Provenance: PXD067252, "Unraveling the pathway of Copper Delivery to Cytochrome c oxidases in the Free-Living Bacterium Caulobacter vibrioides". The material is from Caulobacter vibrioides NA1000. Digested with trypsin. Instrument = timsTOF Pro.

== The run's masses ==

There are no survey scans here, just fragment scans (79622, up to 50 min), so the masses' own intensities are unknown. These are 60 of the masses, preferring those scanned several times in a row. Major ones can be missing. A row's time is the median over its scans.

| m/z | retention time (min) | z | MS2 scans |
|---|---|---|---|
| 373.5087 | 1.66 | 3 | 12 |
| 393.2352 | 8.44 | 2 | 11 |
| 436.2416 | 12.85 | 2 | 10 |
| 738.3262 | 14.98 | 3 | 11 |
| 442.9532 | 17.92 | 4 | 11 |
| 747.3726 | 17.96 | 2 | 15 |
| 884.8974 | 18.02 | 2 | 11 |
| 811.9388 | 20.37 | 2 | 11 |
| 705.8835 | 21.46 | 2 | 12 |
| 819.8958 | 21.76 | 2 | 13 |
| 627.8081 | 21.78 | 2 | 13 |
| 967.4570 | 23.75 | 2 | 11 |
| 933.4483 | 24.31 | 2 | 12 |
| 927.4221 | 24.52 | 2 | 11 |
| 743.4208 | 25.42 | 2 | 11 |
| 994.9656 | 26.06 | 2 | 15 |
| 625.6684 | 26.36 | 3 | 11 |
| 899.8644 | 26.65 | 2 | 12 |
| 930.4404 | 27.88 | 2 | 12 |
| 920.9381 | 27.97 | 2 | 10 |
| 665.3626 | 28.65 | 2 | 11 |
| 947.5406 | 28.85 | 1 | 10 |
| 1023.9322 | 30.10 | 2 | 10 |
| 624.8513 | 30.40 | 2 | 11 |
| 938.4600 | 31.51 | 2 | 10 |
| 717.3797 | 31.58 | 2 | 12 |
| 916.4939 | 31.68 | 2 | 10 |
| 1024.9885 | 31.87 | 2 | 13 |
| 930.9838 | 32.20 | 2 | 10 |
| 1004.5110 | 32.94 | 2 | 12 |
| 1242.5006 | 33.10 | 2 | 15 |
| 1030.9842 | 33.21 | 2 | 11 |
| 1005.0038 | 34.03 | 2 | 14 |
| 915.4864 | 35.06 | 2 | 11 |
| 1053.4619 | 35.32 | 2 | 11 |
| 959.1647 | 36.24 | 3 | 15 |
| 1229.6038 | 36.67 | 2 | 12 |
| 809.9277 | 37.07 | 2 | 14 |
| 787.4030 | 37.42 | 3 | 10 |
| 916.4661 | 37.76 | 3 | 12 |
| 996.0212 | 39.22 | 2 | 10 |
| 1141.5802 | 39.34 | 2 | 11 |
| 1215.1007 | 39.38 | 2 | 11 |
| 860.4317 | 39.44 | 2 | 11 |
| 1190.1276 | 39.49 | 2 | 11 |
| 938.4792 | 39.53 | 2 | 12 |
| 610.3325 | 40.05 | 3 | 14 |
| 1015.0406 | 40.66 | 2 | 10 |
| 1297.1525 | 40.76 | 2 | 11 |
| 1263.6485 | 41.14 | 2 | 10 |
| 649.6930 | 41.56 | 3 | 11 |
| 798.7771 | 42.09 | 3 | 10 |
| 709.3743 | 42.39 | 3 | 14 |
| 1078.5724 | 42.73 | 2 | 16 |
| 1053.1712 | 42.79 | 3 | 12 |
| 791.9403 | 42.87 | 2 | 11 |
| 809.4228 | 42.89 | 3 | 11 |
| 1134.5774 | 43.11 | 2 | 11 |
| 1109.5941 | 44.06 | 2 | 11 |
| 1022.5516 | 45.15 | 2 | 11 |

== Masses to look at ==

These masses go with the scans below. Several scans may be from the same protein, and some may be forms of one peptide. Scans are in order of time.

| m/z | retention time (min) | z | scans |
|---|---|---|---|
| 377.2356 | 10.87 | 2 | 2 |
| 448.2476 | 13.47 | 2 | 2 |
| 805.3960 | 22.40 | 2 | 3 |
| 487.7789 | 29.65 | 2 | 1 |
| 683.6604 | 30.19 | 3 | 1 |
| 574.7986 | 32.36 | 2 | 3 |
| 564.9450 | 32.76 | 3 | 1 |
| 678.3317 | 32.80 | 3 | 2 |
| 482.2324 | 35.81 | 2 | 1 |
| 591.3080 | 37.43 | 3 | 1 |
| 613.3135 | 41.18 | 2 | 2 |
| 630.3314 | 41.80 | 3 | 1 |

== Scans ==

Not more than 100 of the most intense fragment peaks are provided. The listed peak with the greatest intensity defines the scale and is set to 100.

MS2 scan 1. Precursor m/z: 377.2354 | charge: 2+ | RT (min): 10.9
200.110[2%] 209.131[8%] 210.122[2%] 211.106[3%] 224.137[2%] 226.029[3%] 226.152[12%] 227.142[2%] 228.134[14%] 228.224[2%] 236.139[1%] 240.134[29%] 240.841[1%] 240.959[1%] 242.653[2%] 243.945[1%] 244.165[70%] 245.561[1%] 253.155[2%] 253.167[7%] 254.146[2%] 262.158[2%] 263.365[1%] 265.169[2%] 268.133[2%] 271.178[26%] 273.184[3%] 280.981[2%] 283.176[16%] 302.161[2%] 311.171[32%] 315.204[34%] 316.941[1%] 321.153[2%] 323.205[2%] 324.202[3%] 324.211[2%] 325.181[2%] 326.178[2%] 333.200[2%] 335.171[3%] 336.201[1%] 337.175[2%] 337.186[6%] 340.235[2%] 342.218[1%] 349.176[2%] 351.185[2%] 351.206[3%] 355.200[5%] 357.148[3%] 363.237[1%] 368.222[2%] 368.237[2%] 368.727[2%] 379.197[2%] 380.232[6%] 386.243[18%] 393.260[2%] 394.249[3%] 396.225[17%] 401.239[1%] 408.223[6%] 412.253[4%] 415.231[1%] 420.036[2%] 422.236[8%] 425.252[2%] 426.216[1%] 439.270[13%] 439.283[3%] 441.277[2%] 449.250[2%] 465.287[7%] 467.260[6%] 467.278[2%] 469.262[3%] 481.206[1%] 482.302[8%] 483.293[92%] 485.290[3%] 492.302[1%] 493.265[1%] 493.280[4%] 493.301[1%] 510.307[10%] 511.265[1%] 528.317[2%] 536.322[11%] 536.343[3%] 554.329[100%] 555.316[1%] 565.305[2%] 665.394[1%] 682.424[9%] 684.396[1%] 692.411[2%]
Peptide candidates: {"AKAPAAPK": "confident"}
From: Esterase lipase family protein FzeB (fzeB, A0A0H3CDE1)
Assigned peaks: y6 at 554.329; y5 at 483.293; y2 at 244.165; y3 at 315.204; internal APAA at 311.171; internal APA at 240.134; b3 at 271.178; y4 at 386.243; b5 at 439.270; b6 at 510.307; y7 at 682.424; b5-17 at 422.236; b3-18 at 253.167; internal PAAP at 337.186; b6-17 at 493.280; b4-17 at 351.206; b3-17 at 254.146; y7-17^2 at 333.200; y2-17 at 227.142; a4 at 340.235; parent-17^2 at 368.727; b4 at 368.222; y7-17 at 665.394; b6-18 at 492.302

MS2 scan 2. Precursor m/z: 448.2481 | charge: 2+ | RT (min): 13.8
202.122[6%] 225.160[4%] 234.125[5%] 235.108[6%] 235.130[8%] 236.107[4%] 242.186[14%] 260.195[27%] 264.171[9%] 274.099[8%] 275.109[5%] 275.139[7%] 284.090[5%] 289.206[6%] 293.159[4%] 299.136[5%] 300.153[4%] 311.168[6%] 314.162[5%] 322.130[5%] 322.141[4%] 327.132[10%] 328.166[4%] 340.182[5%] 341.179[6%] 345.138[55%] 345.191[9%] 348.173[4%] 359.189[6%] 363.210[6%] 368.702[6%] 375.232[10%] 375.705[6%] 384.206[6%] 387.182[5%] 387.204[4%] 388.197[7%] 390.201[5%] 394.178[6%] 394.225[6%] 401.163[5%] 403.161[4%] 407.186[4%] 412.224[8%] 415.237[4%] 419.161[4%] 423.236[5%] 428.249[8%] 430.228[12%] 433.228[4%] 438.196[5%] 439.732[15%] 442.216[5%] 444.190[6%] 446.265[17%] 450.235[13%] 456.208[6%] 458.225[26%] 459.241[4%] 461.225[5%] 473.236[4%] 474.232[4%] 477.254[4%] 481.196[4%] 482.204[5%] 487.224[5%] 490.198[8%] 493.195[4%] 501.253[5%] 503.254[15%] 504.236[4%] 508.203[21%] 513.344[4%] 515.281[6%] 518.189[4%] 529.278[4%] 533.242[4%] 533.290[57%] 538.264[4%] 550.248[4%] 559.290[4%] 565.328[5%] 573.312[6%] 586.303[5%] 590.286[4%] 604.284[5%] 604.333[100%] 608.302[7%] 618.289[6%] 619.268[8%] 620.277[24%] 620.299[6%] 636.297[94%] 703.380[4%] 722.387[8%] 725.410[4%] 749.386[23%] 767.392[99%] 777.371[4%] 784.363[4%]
Peptide candidates: {"KYASADIK": "confident"}
From: Esterase lipase family protein FzeB (fzeB, A0A0H3CDE1)
Assigned peaks: y6 at 604.333; y7 at 767.392; b6 at 636.297; y5 at 533.290; internal ASAD at 345.138; y2 at 260.195; b7 at 749.386; y4 at 446.265; parent-17^2 at 439.732; b5-18 at 503.254; y2-18 at 242.186; b4 at 450.235; a2 at 264.171; b3-18 at 345.191; b6-17 at 619.268; y4-18 at 428.249; a6 at 608.302; b2-17 at 275.139; internal YA at 235.108; y5-18 at 515.281; y7^2 at 384.206; b6-18 at 618.289; internal YAS at 322.141; b5-17 at 504.236

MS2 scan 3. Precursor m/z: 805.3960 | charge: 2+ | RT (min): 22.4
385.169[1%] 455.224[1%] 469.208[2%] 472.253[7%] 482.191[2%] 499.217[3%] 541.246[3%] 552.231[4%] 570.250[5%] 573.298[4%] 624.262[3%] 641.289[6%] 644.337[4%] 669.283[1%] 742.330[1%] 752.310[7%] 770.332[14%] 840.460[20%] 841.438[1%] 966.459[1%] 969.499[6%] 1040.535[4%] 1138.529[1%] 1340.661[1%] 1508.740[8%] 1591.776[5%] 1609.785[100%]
Peptide candidates: {"TPADNAAEPVATPAER": "confident"}
From: Arginine biosynthesis bifunctional protein ArgJ (argJ, A0A0H3CE38)
Assigned peaks: parent at 1609.785; y8 at 840.460; b8 at 770.332; y15 at 1508.740; b8-18 at 752.310; y4 at 472.253; b7 at 641.289; y9 at 969.499; b6 at 570.250; y10 at 1040.535; b6-18 at 552.231; y6 at 644.337; y5 at 573.298; b7-17 at 624.262; b5 at 499.217; internal PADNA at 469.208; b5-17 at 482.191; y4-17 at 455.224; b10 at 966.459; b12 at 1138.529; b4 at 385.169; y13 at 1340.661

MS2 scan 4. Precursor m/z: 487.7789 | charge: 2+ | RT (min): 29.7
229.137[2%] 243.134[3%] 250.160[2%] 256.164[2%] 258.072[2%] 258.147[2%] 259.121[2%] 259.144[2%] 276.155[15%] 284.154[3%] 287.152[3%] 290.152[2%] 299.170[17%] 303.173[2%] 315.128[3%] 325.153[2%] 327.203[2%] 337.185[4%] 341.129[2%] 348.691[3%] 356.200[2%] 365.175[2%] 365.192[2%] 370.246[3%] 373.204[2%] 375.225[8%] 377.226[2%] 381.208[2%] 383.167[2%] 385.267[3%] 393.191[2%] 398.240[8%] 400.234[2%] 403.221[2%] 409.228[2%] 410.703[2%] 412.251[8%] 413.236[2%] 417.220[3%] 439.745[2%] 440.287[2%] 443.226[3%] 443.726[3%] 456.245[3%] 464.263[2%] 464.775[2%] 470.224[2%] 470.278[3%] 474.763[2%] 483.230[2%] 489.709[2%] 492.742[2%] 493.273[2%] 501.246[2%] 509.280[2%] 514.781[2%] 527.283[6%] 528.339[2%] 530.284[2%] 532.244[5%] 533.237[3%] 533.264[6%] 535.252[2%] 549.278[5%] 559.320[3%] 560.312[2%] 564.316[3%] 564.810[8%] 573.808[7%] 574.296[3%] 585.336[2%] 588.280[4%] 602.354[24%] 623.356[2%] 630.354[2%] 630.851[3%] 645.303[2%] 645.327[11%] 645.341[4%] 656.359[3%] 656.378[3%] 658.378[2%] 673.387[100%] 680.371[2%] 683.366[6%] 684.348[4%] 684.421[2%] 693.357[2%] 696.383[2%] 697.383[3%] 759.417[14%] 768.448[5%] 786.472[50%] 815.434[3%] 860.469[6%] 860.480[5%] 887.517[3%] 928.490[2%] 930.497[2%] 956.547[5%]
Peptide candidates: {"STIANLVEK": "confident"}
From: Multifunctional fusion protein (cysC, A0A0H3C9Q7)
Assigned peaks: y6 at 673.387; y7 at 786.472; y5 at 602.354; internal IAN at 299.170; y2 at 276.155; internal ANLV at 398.240; y3 at 375.225; internal NLVE at 456.245; y8 at 887.517; y6-17 at 656.359; y2-18 at 258.147; b5-17 at 470.224; internal NLV at 327.203; b4 at 373.204

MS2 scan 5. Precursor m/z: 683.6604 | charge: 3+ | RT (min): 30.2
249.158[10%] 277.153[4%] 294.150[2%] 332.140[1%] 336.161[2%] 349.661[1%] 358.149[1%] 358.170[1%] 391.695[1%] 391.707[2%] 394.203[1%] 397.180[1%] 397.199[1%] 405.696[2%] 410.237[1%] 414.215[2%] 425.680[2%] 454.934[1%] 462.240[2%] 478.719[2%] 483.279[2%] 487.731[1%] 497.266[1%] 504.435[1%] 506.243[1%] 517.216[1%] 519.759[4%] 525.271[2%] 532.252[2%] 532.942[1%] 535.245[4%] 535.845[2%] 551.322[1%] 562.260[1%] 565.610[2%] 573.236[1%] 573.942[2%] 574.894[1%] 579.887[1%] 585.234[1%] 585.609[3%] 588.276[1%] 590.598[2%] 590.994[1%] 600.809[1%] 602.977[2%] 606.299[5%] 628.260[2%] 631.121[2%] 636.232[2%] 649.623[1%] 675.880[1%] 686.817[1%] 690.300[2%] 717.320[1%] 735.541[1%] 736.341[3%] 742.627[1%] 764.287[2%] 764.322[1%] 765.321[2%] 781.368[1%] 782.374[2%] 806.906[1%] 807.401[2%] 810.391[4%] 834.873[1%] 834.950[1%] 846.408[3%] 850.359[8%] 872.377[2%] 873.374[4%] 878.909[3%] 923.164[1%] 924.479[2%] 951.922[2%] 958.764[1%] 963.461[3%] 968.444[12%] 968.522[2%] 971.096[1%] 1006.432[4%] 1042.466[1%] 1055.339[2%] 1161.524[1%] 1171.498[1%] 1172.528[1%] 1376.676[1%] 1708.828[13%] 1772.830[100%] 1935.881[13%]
Peptide candidates: {"IYPNNAHYLIDEPNTM[Oxidation]K": "confident"}
From: Esterase lipase family protein FzeB (fzeB, A0A0H3CDE1)
Assigned peaks: y15 at 1772.830; y15-64 at 1708.828; y16 at 1935.881; y16^2 at 968.444; a2 at 249.158; y7 at 850.359; y5 at 606.299; b2 at 277.153; b7 at 810.391; y8 at 963.461; b7^2 at 405.696; internal HYL at 414.215; b16^2 at 951.922; y7^2 at 425.680; y2 at 294.150; b8-17^2 at 478.719; y6-18 at 717.320; b7-17^2 at 397.180; y11 at 1376.676; y13^2 at 781.368; y5-18 at 588.276

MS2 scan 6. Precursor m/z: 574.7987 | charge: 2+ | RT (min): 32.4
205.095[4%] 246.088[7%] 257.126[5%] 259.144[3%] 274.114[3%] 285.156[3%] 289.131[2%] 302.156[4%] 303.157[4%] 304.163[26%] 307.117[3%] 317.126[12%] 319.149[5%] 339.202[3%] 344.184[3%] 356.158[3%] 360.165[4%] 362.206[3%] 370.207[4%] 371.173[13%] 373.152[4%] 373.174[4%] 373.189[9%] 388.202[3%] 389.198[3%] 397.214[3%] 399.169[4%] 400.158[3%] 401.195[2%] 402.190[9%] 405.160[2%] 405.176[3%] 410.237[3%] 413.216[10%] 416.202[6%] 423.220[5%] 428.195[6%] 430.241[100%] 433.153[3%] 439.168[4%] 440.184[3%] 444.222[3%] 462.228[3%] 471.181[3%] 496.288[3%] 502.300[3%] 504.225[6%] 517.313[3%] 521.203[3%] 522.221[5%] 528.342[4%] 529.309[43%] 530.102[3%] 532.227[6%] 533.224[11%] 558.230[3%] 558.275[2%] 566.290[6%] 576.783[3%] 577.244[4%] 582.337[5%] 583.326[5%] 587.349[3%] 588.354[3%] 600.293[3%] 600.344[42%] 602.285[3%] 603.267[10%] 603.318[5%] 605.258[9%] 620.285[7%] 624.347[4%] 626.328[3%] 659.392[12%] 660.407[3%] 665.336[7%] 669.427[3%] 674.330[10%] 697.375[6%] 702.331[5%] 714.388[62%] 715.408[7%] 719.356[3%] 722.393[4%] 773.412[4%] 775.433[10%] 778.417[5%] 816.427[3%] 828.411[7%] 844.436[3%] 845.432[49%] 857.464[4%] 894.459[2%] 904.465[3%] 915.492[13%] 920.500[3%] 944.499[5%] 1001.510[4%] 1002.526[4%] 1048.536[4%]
Peptide candidates: {"FGVMNAVPASR": "confident"}
From: Esterase lipase family protein FzeB (fzeB, A0A0H3CDE1)
Assigned peaks: y4 at 430.241; y7 at 714.388; y8 at 845.432; y5 at 529.309; y6 at 600.344; b3 at 304.163; internal MNA at 317.126; b6-17 at 603.267; y4-17 at 413.216; b6 at 620.285; y8-17 at 828.411; internal MN at 246.088; b5-17 at 532.227; parent-17^2 at 566.290; y7-17 at 697.375; y8^2 at 423.220; b7-17 at 702.331; y6-18 at 582.337; y9 at 944.499; y6-17 at 583.326; b2 at 205.095; y10 at 1001.510; b7 at 719.356; internal NAV at 285.156; internal AVPA at 339.202; b6-18 at 602.285
Likely also present: VMAADAAELVR [z=2] - b4 at 373.189; y5 at 587.349; y7 at 773.412; y9 at 915.492

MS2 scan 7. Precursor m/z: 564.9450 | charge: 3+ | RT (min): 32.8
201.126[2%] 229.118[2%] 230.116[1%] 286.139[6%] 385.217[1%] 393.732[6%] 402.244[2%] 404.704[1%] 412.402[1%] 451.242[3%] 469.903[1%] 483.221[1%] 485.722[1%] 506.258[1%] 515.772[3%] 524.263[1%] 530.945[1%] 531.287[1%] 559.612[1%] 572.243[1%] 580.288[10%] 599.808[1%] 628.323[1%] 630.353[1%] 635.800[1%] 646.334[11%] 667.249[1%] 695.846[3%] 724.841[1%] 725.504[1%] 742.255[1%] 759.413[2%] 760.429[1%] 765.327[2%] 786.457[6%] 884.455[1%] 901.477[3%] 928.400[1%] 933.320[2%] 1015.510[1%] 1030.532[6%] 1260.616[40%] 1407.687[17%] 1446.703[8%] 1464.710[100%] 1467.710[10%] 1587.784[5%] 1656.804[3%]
Peptide candidates: {"DLGFTEEDRVENIR": "confident"}
From: Multifunctional fusion protein (cysC, A0A0H3C9Q7)
Assigned peaks: y12 at 1464.710; y10 at 1260.616; y11 at 1407.687; y9^2 at 580.288; y12-18 at 1446.703; y8 at 1030.532; b3 at 286.139; y6 at 786.457; y6^2 at 393.732; y7 at 901.477; y7^2 at 451.242; y8^2 at 515.772; b2 at 229.118; a2 at 201.126; y3 at 402.244; y4 at 531.287; y7-17 at 884.455; y3-17 at 385.217; y5 at 630.353

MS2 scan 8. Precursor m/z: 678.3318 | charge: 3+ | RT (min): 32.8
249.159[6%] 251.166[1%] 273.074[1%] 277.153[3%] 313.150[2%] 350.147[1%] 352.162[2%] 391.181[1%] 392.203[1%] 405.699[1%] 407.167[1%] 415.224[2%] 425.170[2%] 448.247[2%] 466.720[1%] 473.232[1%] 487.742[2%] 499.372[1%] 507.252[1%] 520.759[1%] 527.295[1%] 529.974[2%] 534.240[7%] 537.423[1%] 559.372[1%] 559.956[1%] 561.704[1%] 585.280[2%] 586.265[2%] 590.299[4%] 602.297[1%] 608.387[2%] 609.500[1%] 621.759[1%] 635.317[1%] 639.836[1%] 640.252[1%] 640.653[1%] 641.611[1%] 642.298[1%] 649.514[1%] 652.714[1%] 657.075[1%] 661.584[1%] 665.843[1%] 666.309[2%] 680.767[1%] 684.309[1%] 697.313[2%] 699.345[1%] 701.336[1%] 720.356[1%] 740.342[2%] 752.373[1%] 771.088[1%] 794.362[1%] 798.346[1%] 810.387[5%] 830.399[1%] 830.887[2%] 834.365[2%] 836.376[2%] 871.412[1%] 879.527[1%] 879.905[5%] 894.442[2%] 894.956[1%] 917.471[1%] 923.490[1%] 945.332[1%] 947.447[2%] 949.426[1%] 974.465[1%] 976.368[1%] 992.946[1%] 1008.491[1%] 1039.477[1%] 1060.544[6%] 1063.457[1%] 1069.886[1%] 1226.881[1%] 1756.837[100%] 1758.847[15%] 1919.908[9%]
Compared with scan 5, this peptide measures about 15.99 Da lighter. Recurring here: that scan's b2, b7 and b7^2. Shifted by that mass: that scan's y5 to 590.299, y7 to 834.365, y15 to 1756.837, y16 to 1919.908.
Peptide candidates: {"IYPNNAHYLIDEPNTMK": "confident"}
From: Esterase lipase family protein FzeB (fzeB, A0A0H3CDE1)
Assigned peaks: y15 at 1756.837; y16 at 1919.908; internal PNNAH at 534.240; y9 at 1060.544; a2 at 249.159; b7 at 810.387; y5 at 590.299; b2 at 277.153; y8 at 947.447; internal PNT at 313.150; y7 at 834.365; b7^2 at 405.699; b5 at 602.297; y6-18 at 701.336; y14^2 at 830.399

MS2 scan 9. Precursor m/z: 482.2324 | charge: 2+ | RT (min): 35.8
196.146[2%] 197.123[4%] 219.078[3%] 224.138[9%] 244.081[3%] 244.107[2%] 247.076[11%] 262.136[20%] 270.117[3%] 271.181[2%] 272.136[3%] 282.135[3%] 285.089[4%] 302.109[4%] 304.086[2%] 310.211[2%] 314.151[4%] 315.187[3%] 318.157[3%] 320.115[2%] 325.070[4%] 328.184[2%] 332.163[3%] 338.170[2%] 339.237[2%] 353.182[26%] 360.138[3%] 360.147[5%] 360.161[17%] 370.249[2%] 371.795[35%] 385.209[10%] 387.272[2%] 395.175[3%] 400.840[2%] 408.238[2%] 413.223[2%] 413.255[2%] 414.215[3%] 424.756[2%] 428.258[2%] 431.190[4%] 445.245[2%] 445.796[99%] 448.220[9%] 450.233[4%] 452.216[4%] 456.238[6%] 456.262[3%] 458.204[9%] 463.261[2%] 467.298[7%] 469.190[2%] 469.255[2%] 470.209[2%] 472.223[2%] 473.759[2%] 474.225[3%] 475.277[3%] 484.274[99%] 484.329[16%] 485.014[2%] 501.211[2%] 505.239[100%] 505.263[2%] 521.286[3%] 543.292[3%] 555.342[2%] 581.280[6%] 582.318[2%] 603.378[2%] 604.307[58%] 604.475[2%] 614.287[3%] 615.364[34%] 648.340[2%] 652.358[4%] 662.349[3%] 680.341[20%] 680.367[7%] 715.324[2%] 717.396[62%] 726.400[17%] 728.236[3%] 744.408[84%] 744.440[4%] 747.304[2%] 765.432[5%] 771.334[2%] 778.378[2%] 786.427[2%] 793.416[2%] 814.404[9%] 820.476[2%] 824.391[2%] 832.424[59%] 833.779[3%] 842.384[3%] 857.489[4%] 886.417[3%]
Peptide candidates: {"MDLVGWDK": "confident"}
From: Multifunctional fusion protein (cysC, A0A0H3C9Q7)
Assigned peaks: y4 at 505.239; y6 at 717.396; y7 at 832.424; y5 at 604.307; y2 at 262.136; b3 at 360.161; b2 at 247.076; internal DLVG at 385.209; y3 at 448.220; internal VGWD at 458.204; y7-18 at 814.404; y3-17 at 431.190; a2 at 219.078; internal LVGW at 456.262; a3 at 332.163

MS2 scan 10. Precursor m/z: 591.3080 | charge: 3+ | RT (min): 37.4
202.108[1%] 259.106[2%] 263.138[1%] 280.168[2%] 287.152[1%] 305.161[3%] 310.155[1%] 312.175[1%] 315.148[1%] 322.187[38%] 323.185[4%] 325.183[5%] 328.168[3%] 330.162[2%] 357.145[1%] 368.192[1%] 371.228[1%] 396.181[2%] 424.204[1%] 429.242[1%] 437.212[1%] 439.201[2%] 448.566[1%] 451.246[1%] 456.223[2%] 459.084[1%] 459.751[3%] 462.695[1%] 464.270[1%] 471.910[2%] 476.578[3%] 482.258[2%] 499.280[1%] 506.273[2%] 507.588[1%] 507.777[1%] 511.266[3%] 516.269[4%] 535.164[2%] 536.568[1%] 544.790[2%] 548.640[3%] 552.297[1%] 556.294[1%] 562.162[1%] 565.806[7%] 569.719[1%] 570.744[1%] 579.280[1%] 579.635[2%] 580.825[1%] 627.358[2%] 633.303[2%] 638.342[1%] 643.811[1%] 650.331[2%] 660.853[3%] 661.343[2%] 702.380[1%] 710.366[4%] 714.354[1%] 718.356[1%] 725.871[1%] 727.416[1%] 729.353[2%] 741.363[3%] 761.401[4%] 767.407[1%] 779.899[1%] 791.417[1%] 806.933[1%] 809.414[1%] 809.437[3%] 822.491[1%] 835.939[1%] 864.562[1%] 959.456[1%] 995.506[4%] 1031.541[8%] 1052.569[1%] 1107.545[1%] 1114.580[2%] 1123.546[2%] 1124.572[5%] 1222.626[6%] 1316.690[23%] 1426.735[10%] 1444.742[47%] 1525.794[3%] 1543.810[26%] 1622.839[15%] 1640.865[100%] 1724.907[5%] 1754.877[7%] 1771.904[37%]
Peptide candidates: {"MPVQWVNRPNLDFR": "confident"}
From: Multifunctional fusion protein (cysC, A0A0H3C9Q7)
Assigned peaks: y13 at 1640.865; y11 at 1444.742; y2 at 322.187; parent at 1771.904; y12 at 1543.810; y10 at 1316.690; y13-18 at 1622.839; y11-18 at 1426.735; y8 at 1031.541; y9^2 at 565.806; b10 at 1222.626; y6 at 761.401; y8^2 at 516.269; y2-17 at 305.161; b3 at 328.168; internal PVQW at 511.266; b6 at 741.363; y12-18 at 1525.794; b8^2 at 506.273; b4 at 456.223; y10-17^2 at 650.331; b4-17 at 439.201; internal QW-28 at 287.152; b3-18 at 310.155; y11-17^2 at 714.354; y3 at 437.212; internal QW at 315.148; b12^2 at 725.871

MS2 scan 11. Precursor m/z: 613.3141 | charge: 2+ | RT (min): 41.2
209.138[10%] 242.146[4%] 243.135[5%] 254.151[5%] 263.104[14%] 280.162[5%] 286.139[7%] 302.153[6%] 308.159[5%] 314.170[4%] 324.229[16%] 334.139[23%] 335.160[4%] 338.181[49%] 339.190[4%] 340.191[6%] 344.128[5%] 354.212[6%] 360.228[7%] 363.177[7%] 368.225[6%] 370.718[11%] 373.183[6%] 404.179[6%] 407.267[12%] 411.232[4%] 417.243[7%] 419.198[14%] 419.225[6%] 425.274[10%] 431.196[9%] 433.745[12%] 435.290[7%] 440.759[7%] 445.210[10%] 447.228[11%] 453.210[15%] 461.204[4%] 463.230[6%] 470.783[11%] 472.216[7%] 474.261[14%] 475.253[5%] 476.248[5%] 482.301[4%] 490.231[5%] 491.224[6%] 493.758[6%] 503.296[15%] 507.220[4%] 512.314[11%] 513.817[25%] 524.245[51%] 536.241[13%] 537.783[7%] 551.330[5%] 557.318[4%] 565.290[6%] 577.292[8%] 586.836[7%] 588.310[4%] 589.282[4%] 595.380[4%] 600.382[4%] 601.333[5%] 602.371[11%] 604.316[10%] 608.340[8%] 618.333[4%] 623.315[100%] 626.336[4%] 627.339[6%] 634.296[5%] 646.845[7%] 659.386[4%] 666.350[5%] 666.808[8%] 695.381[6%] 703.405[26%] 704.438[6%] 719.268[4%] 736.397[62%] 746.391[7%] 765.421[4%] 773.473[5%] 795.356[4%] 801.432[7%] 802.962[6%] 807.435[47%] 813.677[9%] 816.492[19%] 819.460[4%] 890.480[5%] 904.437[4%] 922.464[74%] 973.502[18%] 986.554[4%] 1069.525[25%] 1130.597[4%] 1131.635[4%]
Peptide candidates: {"GVFDAIVADYR": "confident"}
From: Multifunctional fusion protein (cysC, A0A0H3C9Q7)
Assigned peaks: y5 at 623.315; y8 at 922.464; y6 at 736.397; y4 at 524.245; y2 at 338.181; y7 at 807.435; y9 at 1069.525; internal FDA at 334.139; y3 at 453.210; internal FD at 263.104; b4 at 419.198; parent-18^2 at 604.316; internal VAD at 286.139; b5-18 at 472.216; b5 at 490.231; y4-17 at 507.220

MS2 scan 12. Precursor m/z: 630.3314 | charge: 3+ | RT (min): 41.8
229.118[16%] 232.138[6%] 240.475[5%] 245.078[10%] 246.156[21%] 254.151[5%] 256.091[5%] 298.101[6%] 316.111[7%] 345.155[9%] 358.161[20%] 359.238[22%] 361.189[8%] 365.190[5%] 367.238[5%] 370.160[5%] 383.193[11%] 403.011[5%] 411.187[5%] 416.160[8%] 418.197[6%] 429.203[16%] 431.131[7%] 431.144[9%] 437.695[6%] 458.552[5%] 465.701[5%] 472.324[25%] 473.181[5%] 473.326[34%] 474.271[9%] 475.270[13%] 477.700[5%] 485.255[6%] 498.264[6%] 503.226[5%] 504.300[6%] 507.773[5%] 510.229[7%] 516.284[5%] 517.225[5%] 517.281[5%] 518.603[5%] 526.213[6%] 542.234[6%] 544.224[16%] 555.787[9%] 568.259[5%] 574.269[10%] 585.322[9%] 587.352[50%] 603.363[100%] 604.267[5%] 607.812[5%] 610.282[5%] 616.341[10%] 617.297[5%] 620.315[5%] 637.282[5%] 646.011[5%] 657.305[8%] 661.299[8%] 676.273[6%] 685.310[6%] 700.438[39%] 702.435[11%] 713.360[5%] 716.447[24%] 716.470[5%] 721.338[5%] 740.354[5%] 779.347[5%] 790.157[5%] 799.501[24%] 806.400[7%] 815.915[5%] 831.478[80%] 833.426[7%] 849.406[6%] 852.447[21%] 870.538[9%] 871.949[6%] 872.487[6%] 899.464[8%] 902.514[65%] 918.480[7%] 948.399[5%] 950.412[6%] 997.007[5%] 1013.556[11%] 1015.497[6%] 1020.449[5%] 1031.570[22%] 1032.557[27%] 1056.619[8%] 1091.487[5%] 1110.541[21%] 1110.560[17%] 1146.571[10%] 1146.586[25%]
Peptide candidates: {"NMVTGASTADAAVILIDAR": "confident"}
From: Multifunctional fusion protein (cysC, A0A0H3C9Q7)
Assigned peaks: y5 at 587.352; y6 at 700.438; y7 at 799.501; y2 at 246.156; b6 at 574.269; b3 at 345.155; y4 at 474.271; y8 at 870.538; y3 at 361.189; b7 at 661.299; y10 at 1056.619; b10 at 948.399; b5 at 503.226
Likely also present: LDEADIMIALR [z=2] - b2 at 229.118; b3 at 358.161; y3 at 359.238; y4 at 472.324; b5 at 544.224; y5 at 603.363; y6 at 716.447; y7 at 831.478; y8 at 902.514; y10 at 1146.586

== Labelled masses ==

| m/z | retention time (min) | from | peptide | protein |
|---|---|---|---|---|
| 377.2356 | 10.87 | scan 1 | AKAPAAPK | fzeB |
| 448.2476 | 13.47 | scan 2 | KYASADIK | fzeB |
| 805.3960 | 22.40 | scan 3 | TPADNAAEPVATPAER | argJ |
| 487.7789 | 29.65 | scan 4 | STIANLVEK | cysC |
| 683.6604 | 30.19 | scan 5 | IYPNNAHYLIDEPNTM[Oxidation]K | fzeB |
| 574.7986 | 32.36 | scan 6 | FGVMNAVPASR | fzeB |
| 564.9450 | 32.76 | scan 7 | DLGFTEEDRVENIR | cysC |
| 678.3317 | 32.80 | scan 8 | IYPNNAHYLIDEPNTMK | fzeB |
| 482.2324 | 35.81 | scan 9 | MDLVGWDK | cysC |
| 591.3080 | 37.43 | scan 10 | MPVQWVNRPNLDFR | cysC |
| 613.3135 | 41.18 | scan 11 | GVFDAIVADYR | cysC |
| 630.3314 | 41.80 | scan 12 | NMVTGASTADAAVILIDAR | cysC |

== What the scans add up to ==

- Scans 1, 2, 5, 6 and 8: 4 peptides of Esterase lipase family protein FzeB (fzeB, A0A0H3CDE1). These scans cover residues 148-158, 221-245 and 353-360 of its 438 residues.
- Scans 4, 7, 9, 10, 11 and 12: 6 peptides of Multifunctional fusion protein (cysC, A0A0H3C9Q7). These scans cover residues 120-138, 167-185, 244-257, 474-482 and 506-519 of its 635 residues.